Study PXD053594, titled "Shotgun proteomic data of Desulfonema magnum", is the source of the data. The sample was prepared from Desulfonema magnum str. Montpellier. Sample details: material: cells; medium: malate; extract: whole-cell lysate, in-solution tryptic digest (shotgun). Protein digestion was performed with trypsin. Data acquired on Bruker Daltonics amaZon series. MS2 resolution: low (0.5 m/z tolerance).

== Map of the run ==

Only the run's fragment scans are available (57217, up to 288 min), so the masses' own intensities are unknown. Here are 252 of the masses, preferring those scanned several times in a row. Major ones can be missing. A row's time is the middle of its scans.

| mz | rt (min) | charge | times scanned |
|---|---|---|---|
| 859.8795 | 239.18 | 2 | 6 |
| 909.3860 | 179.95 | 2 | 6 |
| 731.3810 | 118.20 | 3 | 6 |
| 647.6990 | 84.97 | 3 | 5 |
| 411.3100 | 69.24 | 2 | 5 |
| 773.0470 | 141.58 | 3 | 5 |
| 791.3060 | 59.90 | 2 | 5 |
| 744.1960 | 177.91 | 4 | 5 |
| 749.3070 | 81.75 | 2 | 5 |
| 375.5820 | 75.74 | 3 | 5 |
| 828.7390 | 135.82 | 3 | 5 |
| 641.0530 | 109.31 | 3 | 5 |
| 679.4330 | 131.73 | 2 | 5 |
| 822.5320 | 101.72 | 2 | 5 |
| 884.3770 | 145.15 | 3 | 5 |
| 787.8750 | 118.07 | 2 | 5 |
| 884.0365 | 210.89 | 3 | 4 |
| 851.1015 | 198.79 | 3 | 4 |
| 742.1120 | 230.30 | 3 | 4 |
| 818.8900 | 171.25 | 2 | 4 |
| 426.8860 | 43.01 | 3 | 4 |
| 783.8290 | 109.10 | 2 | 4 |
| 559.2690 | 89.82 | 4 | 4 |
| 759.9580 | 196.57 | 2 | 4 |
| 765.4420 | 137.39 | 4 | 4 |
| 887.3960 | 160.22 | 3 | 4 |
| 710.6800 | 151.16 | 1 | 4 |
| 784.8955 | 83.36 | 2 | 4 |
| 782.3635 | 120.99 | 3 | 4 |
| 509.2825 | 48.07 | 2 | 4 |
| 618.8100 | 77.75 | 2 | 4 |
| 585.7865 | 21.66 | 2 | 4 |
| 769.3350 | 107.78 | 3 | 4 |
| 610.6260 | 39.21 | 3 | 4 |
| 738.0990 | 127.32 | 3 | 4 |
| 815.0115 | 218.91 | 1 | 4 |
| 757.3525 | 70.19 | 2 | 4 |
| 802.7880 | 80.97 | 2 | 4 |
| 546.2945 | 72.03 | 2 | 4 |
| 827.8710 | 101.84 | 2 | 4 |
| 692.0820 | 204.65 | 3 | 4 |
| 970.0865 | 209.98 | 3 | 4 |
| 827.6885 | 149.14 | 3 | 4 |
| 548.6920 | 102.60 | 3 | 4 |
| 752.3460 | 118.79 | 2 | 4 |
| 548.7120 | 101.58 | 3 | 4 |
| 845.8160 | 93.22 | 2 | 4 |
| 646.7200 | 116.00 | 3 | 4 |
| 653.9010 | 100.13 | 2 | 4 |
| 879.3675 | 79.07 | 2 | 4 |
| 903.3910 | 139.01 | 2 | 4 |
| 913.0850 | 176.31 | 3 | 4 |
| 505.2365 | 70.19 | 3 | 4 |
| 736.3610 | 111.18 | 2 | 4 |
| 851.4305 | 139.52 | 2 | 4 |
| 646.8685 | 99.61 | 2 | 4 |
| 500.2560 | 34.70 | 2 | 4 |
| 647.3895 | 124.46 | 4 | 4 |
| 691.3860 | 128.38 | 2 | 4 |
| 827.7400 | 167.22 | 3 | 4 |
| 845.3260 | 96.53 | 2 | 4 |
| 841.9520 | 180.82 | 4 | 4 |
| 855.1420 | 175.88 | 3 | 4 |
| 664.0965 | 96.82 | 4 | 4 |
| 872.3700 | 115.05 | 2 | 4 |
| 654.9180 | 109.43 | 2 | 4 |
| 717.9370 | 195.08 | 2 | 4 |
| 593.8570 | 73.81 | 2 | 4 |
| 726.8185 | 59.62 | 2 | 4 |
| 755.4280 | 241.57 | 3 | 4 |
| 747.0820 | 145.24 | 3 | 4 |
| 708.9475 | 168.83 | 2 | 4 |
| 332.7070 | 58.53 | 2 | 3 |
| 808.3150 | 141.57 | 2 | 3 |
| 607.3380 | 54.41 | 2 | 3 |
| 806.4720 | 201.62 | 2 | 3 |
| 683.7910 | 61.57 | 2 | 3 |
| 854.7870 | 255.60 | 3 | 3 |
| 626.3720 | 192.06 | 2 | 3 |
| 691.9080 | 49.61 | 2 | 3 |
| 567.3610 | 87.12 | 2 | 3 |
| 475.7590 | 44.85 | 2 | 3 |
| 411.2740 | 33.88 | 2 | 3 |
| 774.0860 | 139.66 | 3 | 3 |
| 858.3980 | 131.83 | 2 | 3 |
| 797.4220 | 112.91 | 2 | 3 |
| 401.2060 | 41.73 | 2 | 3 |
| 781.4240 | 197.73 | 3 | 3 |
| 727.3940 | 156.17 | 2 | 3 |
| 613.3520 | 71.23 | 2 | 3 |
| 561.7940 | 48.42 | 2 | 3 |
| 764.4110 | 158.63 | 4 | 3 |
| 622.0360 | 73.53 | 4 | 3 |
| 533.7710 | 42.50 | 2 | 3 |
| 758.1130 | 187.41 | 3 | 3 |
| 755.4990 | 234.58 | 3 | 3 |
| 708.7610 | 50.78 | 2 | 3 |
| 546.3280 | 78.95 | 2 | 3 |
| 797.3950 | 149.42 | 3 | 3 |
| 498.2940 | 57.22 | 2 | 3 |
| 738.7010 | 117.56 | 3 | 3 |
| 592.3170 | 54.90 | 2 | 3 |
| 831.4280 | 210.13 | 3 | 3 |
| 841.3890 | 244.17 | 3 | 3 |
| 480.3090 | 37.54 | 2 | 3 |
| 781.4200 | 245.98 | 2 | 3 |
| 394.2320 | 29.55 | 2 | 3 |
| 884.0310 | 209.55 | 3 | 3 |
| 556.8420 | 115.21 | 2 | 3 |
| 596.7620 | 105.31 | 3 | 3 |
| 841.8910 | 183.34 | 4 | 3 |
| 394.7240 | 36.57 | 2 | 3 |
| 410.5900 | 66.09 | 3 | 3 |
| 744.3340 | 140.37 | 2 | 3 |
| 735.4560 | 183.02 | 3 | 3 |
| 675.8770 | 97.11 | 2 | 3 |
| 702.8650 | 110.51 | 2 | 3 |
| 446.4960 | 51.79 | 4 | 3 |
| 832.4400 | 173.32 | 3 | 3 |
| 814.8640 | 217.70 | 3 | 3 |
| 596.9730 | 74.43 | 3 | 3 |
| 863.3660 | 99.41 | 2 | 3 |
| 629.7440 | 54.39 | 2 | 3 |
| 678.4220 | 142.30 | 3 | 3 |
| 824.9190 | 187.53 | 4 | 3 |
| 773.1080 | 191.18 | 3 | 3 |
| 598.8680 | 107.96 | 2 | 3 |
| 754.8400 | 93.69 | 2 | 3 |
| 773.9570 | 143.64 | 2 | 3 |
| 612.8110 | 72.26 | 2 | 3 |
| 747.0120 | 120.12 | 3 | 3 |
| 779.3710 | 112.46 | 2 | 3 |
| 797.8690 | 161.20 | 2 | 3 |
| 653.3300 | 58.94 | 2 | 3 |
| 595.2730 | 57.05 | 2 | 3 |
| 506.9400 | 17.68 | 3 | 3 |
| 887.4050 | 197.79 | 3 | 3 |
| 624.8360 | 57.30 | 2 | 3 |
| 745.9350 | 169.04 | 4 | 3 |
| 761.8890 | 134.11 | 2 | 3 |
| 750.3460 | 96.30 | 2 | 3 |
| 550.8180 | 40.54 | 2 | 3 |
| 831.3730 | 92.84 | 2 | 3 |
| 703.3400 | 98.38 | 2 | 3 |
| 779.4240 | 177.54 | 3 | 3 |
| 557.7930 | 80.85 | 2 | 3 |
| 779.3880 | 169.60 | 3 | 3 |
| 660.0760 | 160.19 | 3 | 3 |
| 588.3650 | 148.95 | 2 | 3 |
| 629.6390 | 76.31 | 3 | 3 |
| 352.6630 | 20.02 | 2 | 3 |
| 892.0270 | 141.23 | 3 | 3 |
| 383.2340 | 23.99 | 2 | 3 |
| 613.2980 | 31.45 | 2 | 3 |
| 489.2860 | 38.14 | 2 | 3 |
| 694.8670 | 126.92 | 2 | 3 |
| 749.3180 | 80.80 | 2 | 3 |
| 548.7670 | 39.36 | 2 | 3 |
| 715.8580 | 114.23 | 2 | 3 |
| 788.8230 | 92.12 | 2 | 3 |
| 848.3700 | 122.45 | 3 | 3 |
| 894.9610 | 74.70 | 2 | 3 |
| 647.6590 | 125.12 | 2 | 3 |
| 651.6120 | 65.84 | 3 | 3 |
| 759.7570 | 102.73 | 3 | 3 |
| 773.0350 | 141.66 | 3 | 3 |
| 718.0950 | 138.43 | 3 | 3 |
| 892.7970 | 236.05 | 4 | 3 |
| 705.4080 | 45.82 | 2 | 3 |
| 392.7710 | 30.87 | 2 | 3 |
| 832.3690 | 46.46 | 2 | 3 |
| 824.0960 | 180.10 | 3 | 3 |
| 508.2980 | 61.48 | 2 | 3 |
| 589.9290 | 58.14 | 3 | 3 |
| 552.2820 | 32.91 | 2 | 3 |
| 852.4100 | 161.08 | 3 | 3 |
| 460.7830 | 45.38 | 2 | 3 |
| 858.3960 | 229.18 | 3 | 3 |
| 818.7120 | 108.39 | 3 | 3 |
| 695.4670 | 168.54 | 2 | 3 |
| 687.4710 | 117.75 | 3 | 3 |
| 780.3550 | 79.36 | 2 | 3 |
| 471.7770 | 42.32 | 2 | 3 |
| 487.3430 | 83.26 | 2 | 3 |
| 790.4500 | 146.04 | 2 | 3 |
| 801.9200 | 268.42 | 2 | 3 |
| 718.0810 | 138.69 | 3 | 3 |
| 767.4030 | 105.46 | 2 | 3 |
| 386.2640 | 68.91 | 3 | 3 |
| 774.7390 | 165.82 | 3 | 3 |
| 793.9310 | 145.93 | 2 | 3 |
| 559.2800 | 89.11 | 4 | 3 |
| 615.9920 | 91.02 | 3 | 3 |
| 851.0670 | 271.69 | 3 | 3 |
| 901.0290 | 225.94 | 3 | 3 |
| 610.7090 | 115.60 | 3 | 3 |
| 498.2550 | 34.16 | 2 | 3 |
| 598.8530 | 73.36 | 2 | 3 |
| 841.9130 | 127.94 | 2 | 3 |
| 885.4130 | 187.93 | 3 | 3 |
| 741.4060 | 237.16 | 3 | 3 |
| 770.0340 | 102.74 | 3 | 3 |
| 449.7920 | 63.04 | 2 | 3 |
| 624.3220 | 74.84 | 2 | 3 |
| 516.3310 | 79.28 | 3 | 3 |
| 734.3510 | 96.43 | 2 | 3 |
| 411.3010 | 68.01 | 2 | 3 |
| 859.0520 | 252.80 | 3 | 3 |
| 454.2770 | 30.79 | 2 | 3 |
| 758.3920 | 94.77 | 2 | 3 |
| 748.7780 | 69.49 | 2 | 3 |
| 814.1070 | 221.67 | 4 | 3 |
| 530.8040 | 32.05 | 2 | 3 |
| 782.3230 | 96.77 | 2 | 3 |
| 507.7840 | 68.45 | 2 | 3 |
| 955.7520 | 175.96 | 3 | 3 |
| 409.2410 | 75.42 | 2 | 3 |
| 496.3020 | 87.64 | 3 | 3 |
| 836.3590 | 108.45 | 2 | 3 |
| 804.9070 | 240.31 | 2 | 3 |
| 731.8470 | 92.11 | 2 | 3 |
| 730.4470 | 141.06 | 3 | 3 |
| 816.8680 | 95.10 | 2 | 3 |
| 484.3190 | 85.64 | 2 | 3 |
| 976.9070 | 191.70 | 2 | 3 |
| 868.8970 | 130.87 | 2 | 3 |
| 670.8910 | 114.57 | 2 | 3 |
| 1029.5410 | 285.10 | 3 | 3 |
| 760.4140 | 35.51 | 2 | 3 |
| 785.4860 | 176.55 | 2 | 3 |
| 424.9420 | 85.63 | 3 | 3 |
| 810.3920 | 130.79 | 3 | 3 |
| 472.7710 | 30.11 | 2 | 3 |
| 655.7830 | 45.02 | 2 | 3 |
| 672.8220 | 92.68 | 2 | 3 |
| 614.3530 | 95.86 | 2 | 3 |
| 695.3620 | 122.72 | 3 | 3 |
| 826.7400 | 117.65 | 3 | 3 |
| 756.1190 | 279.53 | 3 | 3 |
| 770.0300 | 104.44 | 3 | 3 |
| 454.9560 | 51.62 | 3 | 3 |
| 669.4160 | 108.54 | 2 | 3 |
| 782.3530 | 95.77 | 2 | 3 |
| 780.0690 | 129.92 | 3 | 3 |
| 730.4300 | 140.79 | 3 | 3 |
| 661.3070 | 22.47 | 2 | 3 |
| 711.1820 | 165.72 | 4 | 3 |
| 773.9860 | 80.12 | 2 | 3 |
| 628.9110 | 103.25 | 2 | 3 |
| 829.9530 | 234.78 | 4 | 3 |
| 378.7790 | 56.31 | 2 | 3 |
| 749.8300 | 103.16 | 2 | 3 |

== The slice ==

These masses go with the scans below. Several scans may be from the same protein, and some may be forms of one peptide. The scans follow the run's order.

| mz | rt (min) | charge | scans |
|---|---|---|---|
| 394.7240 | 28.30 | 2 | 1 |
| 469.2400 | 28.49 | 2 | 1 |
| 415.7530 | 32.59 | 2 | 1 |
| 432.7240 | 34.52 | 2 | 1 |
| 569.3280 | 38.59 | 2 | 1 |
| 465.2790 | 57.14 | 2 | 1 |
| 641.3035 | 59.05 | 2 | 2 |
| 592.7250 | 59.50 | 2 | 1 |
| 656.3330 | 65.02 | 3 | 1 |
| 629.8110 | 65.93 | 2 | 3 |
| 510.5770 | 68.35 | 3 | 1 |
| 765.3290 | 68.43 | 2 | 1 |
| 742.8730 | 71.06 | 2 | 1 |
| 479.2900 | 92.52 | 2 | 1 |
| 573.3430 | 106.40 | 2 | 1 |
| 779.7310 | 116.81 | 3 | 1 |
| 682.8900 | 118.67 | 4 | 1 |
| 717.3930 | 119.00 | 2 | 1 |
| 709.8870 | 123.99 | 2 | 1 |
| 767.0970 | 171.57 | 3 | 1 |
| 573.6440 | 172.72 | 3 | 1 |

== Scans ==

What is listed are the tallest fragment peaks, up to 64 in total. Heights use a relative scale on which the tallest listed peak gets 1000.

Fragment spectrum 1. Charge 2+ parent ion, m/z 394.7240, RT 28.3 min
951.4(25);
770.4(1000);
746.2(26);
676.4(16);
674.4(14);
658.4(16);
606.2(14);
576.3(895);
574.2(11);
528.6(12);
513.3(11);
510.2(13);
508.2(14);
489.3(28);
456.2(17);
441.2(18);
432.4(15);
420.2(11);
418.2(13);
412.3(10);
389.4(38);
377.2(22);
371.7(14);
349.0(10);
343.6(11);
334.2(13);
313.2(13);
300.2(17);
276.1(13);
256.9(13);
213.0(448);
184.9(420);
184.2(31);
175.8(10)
Top candidate: LVSGVGEK
Conf.: 0.98
From: HTH domain-containing protein, Cro/C1-type (dnm_037060, A0A975GNE3)
Peak assignments: 489.3 is y5, 576.3 is y6, 213.0 is b2, 184.9 is a2

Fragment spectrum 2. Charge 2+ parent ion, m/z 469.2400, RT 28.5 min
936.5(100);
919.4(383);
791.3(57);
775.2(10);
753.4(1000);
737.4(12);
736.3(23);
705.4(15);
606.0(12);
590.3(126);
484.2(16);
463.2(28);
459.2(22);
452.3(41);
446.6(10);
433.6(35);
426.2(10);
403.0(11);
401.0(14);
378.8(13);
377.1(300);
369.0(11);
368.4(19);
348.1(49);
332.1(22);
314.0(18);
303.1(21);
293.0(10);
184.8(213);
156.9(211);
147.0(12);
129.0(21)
Top candidate: AIYEEGQK
Conf.: 0.95
From: Chaperonin GroEL (groL, A0A975BVW0)
Peak assignments: 332.1 is y3, 590.3 is y5, 753.4 is y6, 377.1 is y6(2+), 433.6 is y7(2+), 184.8 is b2, 348.1 is b3, 791.3 is b7, 129.0 is y1-18, 736.3 is y6-17, 459.2 is b4-18, 156.9 is a2, 737.4 is y6-17 isotope

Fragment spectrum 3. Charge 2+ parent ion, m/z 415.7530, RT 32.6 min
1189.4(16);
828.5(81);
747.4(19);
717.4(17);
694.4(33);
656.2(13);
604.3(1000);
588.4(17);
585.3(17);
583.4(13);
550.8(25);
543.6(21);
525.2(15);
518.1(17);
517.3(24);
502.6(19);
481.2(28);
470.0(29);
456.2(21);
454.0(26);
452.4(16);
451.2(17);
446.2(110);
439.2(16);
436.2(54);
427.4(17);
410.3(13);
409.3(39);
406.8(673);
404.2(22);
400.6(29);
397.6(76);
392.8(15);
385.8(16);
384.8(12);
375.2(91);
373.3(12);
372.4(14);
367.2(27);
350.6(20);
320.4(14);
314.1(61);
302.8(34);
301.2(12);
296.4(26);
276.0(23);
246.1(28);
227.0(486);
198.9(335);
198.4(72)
Top candidate: LISRDAR
Conf.: 0.70
From: CRISPR type III-associated RAMP domain-containing protein (dnm_081320, A0A975BVH9), if the peptide is right
Peak assignments: 246.1 is y2, 517.3 is y4, 604.3 is y5, 302.8 is y5(2+), 227.0 is b2, 314.1 is b3, 470.0 is b4, 198.9 is a2, 406.8 is prec-18(2+)

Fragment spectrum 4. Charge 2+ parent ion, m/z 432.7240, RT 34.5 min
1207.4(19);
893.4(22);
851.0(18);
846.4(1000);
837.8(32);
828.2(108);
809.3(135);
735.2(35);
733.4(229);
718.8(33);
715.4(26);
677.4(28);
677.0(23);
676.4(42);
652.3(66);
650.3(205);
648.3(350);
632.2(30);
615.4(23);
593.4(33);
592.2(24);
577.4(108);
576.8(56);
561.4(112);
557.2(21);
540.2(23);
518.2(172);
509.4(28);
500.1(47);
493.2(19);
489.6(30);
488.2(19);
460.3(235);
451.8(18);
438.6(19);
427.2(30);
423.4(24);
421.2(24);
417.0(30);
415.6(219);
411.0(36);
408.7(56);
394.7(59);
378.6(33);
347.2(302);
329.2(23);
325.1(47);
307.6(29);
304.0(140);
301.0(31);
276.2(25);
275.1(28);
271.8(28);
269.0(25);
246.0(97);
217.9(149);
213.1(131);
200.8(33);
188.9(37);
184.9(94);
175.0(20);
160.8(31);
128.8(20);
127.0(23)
Top candidate: MGDTITAR
Conf.: 0.99
From: Dehydratase domain-containing protein, MaoC-like (dnm_047770, A0A975BNJ6)
Peak assignments: 175.0 is y1, 246.0 is y2, 347.2 is y3, 460.3 is y4, 561.4 is y5, 676.4 is y6, 733.4 is y7, 188.9 is b2, 304.0 is b3, 518.2 is b5, 329.2 is y3-18, 715.4 is y7-18, 500.1 is b5-18

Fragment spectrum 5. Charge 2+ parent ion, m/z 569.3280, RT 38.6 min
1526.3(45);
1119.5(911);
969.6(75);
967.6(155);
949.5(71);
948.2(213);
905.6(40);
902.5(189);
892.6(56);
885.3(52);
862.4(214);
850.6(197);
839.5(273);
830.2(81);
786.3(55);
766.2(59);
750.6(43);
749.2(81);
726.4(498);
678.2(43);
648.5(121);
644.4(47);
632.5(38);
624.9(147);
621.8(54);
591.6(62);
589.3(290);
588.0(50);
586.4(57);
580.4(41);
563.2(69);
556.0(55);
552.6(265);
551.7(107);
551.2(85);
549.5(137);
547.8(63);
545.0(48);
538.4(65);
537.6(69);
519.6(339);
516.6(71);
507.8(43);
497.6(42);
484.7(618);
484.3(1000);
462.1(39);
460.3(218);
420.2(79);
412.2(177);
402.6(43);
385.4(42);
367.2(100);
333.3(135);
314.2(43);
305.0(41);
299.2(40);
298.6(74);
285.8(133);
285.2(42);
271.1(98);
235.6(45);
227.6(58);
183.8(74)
Top candidate: VAGAIHEAIEK
Conf.: 0.99
From: Flavodoxin domain-containing protein (dnm_051660, A0A975BPS5)
Peak assignments: 460.3 is y4, 589.3 is y5, 726.4 is y6, 839.5 is y7, 420.2 is y7(2+), 967.6 is y9, 484.3 is y9(2+), 519.6 is y10(2+), 299.2 is b4, 412.2 is b5, 549.5 is b6, 862.4 is b9, 892.6 is y8-18, 949.5 is y9-18, 271.1 is a4

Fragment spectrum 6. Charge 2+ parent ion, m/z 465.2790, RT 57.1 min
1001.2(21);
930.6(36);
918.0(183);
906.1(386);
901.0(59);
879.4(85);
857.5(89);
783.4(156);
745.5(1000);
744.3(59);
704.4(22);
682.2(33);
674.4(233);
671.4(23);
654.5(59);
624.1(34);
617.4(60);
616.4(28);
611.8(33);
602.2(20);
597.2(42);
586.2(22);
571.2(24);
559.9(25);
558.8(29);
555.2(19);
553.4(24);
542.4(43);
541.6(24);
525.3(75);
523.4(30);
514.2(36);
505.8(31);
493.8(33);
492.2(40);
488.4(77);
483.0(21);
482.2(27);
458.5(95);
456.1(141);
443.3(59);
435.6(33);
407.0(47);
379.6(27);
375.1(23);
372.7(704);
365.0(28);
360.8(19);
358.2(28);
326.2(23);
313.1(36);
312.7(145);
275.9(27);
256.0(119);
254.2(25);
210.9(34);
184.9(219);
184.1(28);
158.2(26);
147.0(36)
Top candidate: ALAGELVEK
Conf.: 0.99
From: Pyruvate carboxylase subunit B, PycB-like (dnm_059070, A0A975GQF6)
Peak assignments: 488.4 is y4, 617.4 is y5, 674.4 is y6, 745.5 is y7, 256.0 is b3, 555.2 is b6, 654.5 is b7, 783.4 is b8, 358.2 is y3-17, 456.1 is prec-18(2+)

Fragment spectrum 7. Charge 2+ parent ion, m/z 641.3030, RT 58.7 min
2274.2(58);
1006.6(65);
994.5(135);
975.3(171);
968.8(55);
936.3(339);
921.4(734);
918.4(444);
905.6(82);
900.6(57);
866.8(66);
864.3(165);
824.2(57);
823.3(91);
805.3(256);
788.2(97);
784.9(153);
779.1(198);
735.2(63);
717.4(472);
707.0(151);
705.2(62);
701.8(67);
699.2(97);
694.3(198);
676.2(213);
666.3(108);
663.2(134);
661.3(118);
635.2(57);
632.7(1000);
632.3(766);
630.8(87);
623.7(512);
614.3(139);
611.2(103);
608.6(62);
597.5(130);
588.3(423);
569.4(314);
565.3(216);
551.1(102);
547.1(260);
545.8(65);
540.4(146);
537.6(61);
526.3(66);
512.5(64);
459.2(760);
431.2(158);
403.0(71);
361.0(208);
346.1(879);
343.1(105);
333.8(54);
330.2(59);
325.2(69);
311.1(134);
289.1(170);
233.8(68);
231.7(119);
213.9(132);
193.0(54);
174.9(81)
Top candidate: SGSEGFEEIGNR
Conf.: 0.99
From: HTH domain-containing protein, Cro/C1-type (dnm_037060, A0A975GNE3)
Peak assignments: 174.9 is y1, 289.1 is y2, 346.1 is y3, 459.2 is y4, 588.3 is y5, 717.4 is y6, 864.3 is y7, 921.4 is y8, 569.4 is y10(2+), 361.0 is b4, 565.3 is b6, 694.3 is b7, 823.3 is b8, 936.3 is b9, 699.2 is y6-18, 213.9 is b3-18, 343.1 is b4-18, 547.1 is b6-18, 676.2 is b7-18, 805.3 is b8-18, 918.4 is b9-18, 975.3 is b10-18, 666.3 is a7, 632.7 is prec-18(2+), 824.2 is b8 isotope

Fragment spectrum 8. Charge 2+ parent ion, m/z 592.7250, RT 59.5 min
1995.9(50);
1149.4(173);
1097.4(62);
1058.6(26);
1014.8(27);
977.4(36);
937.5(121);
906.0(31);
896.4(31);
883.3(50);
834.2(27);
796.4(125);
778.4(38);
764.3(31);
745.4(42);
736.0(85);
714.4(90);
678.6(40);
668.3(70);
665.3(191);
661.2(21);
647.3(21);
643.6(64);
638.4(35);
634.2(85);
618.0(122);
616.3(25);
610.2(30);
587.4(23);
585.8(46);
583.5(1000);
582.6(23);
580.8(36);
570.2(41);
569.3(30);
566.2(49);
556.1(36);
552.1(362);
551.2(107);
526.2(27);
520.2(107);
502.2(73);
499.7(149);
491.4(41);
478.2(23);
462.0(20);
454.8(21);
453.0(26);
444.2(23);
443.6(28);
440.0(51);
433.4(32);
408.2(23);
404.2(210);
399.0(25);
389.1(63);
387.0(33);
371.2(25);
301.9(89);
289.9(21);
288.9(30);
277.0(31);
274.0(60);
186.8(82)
Top candidate: DADSMNFDGGR
Conf.: 0.99
From: Cadherin domain-containing protein, DUF4347 (dnm_038860, A0A975BLU0)
Peak assignments: 404.2 is y4, 551.2 is y5, 665.3 is y6, 796.4 is y7, 883.3 is y8, 499.7 is y9(2+), 186.8 is b2, 301.9 is b3, 389.1 is b4, 520.2 is b5, 634.2 is b6, 896.4 is b8, 387.0 is y4-17, 647.3 is y6-18, 778.4 is y7-18, 371.2 is b4-18, 502.2 is b5-18, 616.3 is b6-18, 764.3 is b7-17, 274.0 is a3, 583.5 is prec-18(2+)

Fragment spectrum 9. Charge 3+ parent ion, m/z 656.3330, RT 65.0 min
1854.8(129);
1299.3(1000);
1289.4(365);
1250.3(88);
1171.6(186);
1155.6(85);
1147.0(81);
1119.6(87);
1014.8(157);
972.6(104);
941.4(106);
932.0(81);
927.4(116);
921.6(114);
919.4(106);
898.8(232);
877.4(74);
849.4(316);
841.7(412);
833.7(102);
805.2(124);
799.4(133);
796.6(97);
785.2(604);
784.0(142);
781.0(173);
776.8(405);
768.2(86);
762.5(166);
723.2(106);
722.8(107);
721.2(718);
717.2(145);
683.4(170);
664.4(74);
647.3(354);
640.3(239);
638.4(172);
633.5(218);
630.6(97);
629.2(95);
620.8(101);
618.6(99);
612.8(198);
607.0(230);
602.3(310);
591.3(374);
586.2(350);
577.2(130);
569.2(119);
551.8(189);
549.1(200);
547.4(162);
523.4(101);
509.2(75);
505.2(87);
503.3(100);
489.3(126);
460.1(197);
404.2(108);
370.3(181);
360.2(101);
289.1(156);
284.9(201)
Top candidate: LGNIQNRPNENDLENVK
Conf.: 0.99
From: Flavodoxin domain-containing protein (dnm_051660, A0A975BPS5)
Peak assignments: 360.2 is y3, 489.3 is y4, 602.3 is y5, 717.2 is y6, 1171.6 is y10, 586.2 is y10(2+), 664.4 is y11(2+), 721.2 is y12(2+), 785.2 is y13(2+), 841.7 is y14(2+), 898.8 is y15(2+), 927.4 is y16(2+), 618.6 is y16(3+), 640.3 is b6, 796.6 is b7, 569.2 is b10(2+), 683.4 is b12(2+), 577.2 is y10-18(2+), 509.2 is b5-17, 370.3 is a4

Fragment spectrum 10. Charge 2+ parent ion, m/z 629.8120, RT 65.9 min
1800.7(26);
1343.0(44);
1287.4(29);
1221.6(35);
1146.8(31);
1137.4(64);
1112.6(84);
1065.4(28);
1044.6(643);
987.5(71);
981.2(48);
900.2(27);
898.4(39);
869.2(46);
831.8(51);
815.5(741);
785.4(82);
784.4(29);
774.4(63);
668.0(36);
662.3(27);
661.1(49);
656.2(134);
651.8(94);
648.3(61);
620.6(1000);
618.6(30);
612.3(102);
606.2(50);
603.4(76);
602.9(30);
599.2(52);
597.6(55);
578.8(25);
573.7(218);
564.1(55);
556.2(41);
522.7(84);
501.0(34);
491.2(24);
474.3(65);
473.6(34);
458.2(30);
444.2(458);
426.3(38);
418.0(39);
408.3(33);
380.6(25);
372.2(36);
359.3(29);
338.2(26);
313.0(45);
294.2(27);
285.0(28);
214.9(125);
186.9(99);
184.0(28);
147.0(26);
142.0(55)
Top candidate: ITGGDPDEDVLK
Conf.: 0.99
From: Cadherin domain-containing protein, DUF4347 (dnm_038860, A0A975BLU0)
Peak assignments: 147.0 is y1, 359.3 is y3, 474.3 is y4, 603.4 is y5, 815.5 is y7, 408.3 is y7(2+), 987.5 is y9, 1044.6 is y10, 522.7 is y10(2+), 573.7 is y11(2+), 444.2 is b5, 656.2 is b7, 785.4 is b8, 1112.6 is b11, 426.3 is b5-18, 620.6 is prec-18(2+)

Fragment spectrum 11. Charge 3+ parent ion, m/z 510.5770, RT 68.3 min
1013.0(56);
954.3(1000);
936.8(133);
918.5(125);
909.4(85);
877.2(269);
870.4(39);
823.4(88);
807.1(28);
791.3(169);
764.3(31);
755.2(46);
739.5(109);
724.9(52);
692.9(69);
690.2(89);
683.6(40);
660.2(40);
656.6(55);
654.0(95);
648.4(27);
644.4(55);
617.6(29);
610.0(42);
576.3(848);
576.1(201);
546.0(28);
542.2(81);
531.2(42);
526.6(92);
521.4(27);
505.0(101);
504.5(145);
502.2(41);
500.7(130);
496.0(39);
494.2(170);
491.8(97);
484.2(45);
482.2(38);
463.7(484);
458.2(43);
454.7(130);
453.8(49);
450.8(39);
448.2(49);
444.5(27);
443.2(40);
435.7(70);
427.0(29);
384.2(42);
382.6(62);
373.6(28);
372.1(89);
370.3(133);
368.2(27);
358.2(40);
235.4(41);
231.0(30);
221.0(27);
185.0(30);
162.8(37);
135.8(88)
Top candidate: YEHTEMYPNFAK
Conf.: 0.98
From: Rubrerythrin (rbr1, A0A975BV78)
Peak assignments: 576.3 is y5, 739.5 is y6, 370.3 is y6(2+), 870.4 is y7, 435.7 is y7(2+), 500.7 is y8(2+), 531.2 is b4, 660.2 is b5, 791.3 is b6, 954.3 is b7, 526.6 is b8(2+), 542.2 is y9-17(2+) or y9-18(2+), 504.5 is prec-18(3+)

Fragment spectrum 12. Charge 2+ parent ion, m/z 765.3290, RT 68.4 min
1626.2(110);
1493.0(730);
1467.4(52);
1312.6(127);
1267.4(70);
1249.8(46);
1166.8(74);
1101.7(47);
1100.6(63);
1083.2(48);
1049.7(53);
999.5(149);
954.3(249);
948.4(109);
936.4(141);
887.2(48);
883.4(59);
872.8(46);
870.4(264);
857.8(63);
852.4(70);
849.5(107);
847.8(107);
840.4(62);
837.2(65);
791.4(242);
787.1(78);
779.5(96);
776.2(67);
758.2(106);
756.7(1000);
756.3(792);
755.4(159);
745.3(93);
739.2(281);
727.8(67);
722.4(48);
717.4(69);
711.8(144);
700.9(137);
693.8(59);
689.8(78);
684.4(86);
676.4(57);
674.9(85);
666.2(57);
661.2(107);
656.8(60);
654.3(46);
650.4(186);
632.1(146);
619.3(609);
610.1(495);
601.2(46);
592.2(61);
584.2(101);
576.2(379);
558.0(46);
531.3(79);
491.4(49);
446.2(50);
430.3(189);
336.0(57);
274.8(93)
The same neutral mass as scan 11, at another charge and at about the same time. The peaks in common include that scan's b4, b6, b7, y5, y6 and y7.
Top candidate: YEHTEMYPNFAK
Conf.: 0.99
From: Rubrerythrin (rbr1, A0A975BV78)
Peak assignments: 576.2 is y5, 739.2 is y6, 870.4 is y7, 999.5 is y8, 1100.6 is y9, 619.3 is y10(2+), 430.3 is b3, 531.3 is b4, 791.4 is b6, 954.3 is b7, 1312.6 is b10, 656.8 is b10(2+), 722.4 is y6-17, 852.4 is y7-18, 491.4 is y8-18(2+), 674.9 is y11-18(2+), 936.4 is b7-18, 632.1 is a5, 756.7 is prec-18(2+), 1101.7 is y9 isotope

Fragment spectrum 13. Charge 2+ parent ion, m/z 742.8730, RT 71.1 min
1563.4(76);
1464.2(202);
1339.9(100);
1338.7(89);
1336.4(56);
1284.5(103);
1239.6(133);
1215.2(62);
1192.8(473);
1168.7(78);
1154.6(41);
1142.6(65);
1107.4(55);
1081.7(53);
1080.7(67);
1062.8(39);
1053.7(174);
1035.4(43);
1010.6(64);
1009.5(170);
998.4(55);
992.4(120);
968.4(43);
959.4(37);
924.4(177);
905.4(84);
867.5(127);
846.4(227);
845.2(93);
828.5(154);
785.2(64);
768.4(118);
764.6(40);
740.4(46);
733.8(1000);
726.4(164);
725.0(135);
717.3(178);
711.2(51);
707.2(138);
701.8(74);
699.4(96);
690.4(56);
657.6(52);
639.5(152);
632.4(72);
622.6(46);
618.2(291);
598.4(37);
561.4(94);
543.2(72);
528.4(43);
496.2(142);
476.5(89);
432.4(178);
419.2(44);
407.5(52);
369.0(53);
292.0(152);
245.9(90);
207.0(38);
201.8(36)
Top candidate: KYIAYEVGEDAVK
Conf.: 0.99
From: Uncharacterized protein (dnm_085790, A0A975BWI1)
Peak assignments: 432.4 is y4, 561.4 is y5, 618.2 is y6, 717.3 is y7, 846.4 is y8, 1009.5 is y9, 1080.7 is y10, 292.0 is b2, 476.5 is b4, 639.5 is b5, 768.4 is b6, 867.5 is b7, 924.4 is b8, 1053.7 is b9, 1168.7 is b10, 1239.6 is b11, 1338.7 is b12, 543.2 is y5-18, 699.4 is y7-18, 828.5 is y8-18, 992.4 is y9-17, 1035.4 is b9-18, 740.4 is a6, 733.8 is prec-18(2+), 1010.6 is y9 isotope, 1081.7 is y10 isotope

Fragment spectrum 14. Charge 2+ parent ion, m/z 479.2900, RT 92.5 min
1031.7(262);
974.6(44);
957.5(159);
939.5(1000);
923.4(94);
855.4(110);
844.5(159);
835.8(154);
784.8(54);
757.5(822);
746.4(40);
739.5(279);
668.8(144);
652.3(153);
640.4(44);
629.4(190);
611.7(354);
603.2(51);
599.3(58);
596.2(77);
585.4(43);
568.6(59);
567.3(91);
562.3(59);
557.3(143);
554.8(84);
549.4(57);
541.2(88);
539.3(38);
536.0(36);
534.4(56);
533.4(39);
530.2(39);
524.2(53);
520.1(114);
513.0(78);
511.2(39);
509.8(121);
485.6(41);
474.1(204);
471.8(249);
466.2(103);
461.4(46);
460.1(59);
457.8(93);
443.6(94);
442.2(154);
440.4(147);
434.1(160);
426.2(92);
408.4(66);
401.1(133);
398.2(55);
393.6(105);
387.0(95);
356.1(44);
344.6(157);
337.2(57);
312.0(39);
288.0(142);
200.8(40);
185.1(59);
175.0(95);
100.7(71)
Top candidate: ISQLDILR
Conf.: 0.99
From: CBS domain-containing protein (dnm_014110, A0A975BH42)
Peak assignments: 175.0 is y1, 629.4 is y5, 757.5 is y6, 844.5 is y7, 442.2 is b4, 557.3 is b5, 739.5 is y6-18, 539.3 is b5-18, 652.3 is b6-18

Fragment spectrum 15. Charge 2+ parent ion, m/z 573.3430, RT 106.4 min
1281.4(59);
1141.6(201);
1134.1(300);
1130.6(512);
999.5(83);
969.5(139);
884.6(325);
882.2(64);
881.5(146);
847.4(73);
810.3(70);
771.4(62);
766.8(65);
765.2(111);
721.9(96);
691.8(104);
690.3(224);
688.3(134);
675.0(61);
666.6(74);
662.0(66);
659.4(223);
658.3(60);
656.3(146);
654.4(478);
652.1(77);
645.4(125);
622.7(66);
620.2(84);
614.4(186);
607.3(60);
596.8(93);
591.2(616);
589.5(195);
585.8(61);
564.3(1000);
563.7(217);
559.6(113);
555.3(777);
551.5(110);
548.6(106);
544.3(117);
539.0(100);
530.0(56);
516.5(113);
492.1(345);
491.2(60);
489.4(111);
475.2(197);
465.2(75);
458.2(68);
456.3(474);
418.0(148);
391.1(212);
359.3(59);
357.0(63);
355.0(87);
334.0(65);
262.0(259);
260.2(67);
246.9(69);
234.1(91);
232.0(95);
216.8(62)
Top candidate: NFETVVPVIK
Conf.: 0.99
From: Pyruvate carboxylase subunit B, PycB-like (dnm_059070, A0A975GQF6)
Peak assignments: 260.2 is y2, 359.3 is y3, 456.3 is y4, 555.3 is y5, 654.4 is y6, 884.6 is y8, 516.5 is y9(2+), 262.0 is b2, 391.1 is b3, 492.1 is b4, 591.2 is b5, 690.3 is b6, 999.5 is b9, 475.2 is b4-17, 234.1 is a2, 564.3 is prec-18(2+)

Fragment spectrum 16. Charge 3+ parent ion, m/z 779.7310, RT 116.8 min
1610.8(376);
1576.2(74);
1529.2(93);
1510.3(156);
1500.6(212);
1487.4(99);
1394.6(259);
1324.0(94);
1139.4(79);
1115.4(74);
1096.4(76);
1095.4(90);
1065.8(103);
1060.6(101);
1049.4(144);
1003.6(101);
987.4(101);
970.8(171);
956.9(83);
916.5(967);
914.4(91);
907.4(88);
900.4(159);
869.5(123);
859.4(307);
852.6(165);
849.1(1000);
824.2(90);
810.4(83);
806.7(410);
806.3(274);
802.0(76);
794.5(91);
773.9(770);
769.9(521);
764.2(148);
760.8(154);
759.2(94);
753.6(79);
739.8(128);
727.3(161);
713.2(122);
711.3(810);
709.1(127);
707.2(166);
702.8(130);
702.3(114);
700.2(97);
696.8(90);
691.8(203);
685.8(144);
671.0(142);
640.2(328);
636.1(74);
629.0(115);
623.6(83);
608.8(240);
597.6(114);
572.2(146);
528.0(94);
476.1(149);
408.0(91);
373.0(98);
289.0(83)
Top candidate: VTPVNESPEIQNIGGDYVDYK
Conf.: 0.99
From: Cadherin domain-containing protein, DUF4347 (dnm_038860, A0A975BLU0)
Peak assignments: 859.4 is y7, 916.5 is y8, 572.2 is y10(2+), 636.1 is y11(2+), 1610.8 is y14, 849.1 is y15(2+), 914.4 is y16(2+), 970.8 is y17(2+), 640.2 is b6, 727.3 is b7, 711.3 is b13(2+), 739.8 is b14(2+), 907.4 is b17(2+), 956.9 is b18(2+), 806.3 is y14(2+) or b8-18, 773.9 is prec-18(3+)

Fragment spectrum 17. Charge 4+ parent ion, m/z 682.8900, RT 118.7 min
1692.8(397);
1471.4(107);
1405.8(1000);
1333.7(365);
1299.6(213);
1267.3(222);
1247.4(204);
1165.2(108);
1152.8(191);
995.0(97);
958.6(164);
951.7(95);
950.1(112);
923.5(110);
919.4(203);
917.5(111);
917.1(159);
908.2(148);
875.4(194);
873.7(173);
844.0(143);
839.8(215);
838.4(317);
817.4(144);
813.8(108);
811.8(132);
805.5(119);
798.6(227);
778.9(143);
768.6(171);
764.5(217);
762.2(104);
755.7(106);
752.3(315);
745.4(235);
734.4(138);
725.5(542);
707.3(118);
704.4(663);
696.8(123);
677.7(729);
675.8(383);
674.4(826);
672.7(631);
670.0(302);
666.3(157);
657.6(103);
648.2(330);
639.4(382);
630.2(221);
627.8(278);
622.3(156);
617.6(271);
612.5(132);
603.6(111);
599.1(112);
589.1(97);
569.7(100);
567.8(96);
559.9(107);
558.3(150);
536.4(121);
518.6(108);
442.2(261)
Top candidate: unidentified

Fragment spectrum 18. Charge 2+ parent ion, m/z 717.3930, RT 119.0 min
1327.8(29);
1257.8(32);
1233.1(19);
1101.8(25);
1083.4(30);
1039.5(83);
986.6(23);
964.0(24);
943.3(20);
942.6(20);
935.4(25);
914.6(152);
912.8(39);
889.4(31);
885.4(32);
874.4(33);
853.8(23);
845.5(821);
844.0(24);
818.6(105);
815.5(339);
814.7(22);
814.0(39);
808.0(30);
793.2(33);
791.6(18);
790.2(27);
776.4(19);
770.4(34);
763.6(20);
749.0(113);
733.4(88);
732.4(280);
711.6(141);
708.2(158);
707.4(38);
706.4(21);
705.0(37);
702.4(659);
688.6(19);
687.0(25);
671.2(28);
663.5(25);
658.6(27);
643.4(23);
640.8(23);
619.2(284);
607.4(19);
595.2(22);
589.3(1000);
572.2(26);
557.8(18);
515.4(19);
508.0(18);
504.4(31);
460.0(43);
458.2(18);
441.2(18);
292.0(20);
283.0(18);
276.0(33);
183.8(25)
Top candidate: GYIDAVILPSETR
Conf.: 0.99
From: Propionyl-CoA carboxylase beta chain (pccB, A0A975BR10)
Peak assignments: 276.0 is y2, 589.3 is y5, 702.4 is y6, 815.5 is y7, 914.6 is y8, 619.2 is b6, 732.4 is b7, 845.5 is b8, 942.6 is b9, 572.2 is y5-17, 708.2 is prec-18(2+), 733.4 is b7 isotope

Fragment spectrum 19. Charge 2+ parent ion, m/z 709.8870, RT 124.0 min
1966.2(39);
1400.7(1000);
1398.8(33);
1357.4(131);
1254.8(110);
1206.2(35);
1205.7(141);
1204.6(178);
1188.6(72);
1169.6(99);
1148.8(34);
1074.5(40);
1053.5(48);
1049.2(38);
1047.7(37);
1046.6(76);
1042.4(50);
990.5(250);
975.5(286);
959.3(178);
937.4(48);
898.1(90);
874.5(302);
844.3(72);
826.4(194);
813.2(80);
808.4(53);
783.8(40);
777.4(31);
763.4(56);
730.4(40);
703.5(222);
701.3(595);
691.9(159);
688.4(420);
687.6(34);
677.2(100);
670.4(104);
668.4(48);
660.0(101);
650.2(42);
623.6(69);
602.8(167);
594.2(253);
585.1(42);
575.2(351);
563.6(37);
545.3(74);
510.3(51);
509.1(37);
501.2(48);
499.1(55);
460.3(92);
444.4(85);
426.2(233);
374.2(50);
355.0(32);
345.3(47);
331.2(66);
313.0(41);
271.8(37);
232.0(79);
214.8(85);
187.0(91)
Top candidate: TIGTATWIDDLGR
Conf.: 0.99
From: Cadherin domain-containing protein, DUF4347 (dnm_038860, A0A975BLU0)
Peak assignments: 460.3 is y4, 575.2 is y5, 688.4 is y6, 874.5 is y7, 975.5 is y8, 1204.6 is y11, 602.8 is y11(2+), 444.4 is b5, 545.3 is b6, 844.3 is b8, 1074.5 is b10, 670.4 is y6-18, 426.2 is b5-18, 826.4 is b8-18, 1169.6 is b11-18, 701.3 is prec-18(2+), 1205.7 is y11 isotope

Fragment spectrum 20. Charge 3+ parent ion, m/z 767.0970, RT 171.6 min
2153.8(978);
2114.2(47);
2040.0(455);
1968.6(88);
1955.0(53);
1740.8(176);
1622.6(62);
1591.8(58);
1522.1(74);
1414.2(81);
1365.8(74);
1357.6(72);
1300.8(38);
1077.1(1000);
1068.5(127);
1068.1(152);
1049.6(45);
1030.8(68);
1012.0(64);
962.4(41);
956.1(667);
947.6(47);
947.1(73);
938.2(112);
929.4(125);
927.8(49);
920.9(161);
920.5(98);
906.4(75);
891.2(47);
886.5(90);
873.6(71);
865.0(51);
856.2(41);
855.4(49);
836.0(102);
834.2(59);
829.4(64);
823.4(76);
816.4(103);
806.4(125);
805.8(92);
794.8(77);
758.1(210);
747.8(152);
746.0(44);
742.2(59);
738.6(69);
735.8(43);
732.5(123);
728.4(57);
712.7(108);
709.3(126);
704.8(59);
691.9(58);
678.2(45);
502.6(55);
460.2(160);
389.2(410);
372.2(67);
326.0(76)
Top candidate: GTVIREEILEEITQEVAEIK
Conf.: 0.99
From: Bifunctional protein FolD (folD, A0A975GM66)
Peak assignments: 389.2 is y3, 460.2 is y4, 816.4 is y7, 758.1 is y13(2+), 691.9 is b12(2+), 806.4 is b14(2+), 1740.8 is b15, 920.9 is b16(2+), 956.1 is b17(2+), 2040.0 is b18, 1077.1 is b19(2+), 372.2 is y3-17, 947.1 is b17-18(2+), 1068.1 is b19-18(2+)

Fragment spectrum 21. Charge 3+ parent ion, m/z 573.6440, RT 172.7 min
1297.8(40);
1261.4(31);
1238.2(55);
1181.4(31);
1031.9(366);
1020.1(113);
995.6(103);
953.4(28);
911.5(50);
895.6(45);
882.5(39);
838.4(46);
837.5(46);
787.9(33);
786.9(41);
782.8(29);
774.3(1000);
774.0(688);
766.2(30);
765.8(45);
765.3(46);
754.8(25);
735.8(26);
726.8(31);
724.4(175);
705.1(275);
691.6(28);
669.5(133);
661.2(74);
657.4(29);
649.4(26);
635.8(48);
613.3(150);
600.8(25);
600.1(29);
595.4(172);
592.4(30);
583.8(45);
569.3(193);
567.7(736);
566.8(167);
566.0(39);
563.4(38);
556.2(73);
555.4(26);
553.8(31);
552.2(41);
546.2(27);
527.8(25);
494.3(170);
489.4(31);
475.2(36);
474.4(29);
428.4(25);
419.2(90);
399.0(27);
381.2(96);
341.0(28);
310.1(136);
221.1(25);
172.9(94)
Top candidate: ATPEAVEALIETIAYK
Conf.: 0.99
From: Cadherin domain-containing protein, DUF4347 (dnm_038860, A0A975BLU0)
Peak assignments: 310.1 is y2, 381.2 is y3, 494.3 is y4, 595.4 is y5, 724.4 is y6, 837.5 is y7, 419.2 is y7(2+), 774.3 is y14(2+), 569.3 is b6, 882.5 is b9, 995.6 is b10, 613.3 is b12(2+), 786.9 is b15(2+), 566.8 is y10-18(2+), 489.4 is b10-18(2+), 553.8 is b11-18(2+), 567.7 is prec-18(3+)

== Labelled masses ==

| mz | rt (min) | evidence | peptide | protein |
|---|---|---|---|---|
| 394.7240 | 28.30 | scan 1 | LVSGVGEK | HTH domain-containing protein, Cro/C1-type (A0A975GNE3) |
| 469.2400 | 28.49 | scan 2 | AIYEEGQK | groL |
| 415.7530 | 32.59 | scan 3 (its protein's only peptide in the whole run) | LISRDAR (uncertain) | CRISPR type III-associated RAMP domain-containing protein (A0A975BVH9), if the peptide is right (rests on one peptide) |
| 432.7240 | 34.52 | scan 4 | MGDTITAR | Dehydratase domain-containing protein, MaoC-like (A0A975BNJ6) |
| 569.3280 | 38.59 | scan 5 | VAGAIHEAIEK | Flavodoxin domain-containing protein (A0A975BPS5) |
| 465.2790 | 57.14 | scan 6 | ALAGELVEK | Pyruvate carboxylase subunit B, PycB-like (A0A975GQF6) |
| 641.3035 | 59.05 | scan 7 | SGSEGFEEIGNR | HTH domain-containing protein, Cro/C1-type (A0A975GNE3) |
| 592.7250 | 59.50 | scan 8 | DADSMNFDGGR | Cadherin domain-containing protein, DUF4347 (A0A975BLU0) |
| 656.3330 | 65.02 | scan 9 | LGNIQNRPNENDLENVK | Flavodoxin domain-containing protein (A0A975BPS5) |
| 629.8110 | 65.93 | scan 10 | ITGGDPDEDVLK | Cadherin domain-containing protein, DUF4347 (A0A975BLU0) |
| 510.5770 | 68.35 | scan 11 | YEHTEMYPNFAK | rbr1 |
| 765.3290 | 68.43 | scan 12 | YEHTEMYPNFAK | rbr1 |
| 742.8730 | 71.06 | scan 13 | KYIAYEVGEDAVK | Uncharacterized protein (A0A975BWI1) |
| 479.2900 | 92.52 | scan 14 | ISQLDILR | CBS domain-containing protein (A0A975BH42) |
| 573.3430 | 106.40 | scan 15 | NFETVVPVIK | Pyruvate carboxylase subunit B, PycB-like (A0A975GQF6) |
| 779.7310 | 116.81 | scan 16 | VTPVNESPEIQNIGGDYVDYK | Cadherin domain-containing protein, DUF4347 (A0A975BLU0) |
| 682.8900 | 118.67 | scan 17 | unknown | - |
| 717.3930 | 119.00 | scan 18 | GYIDAVILPSETR | pccB |
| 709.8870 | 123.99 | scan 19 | TIGTATWIDDLGR | Cadherin domain-containing protein, DUF4347 (A0A975BLU0) |
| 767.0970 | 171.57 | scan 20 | GTVIREEILEEITQEVAEIK | folD |
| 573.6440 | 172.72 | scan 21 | ATPEAVEALIETIAYK | Cadherin domain-containing protein, DUF4347 (A0A975BLU0) |

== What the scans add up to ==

- Scans 1 and 7: 2 peptides of HTH domain-containing protein, Cro/C1-type (dnm_037060, A0A975GNE3). These scans cover residues 25-36 and 91-98 of its 212 residues.
- Scans 5 and 9: 2 peptides of Flavodoxin domain-containing protein (dnm_051660, A0A975BPS5). These scans cover residues 17-27 and 151-167 of its 181 residues.
- Scans 6 and 15: 2 peptides of Pyruvate carboxylase subunit B, PycB-like (dnm_059070, A0A975GQF6). These scans cover residues 145-154 and 506-514 of its 689 residues.
- Scans 8, 10, 16, 19 and 21: 5 peptides of Cadherin domain-containing protein, DUF4347 (dnm_038860, A0A975BLU0). These scans cover residues 1328-1339, 1382-1397, 2910-2930, 4715-4725 and 5428-5440 of its 6794 residues.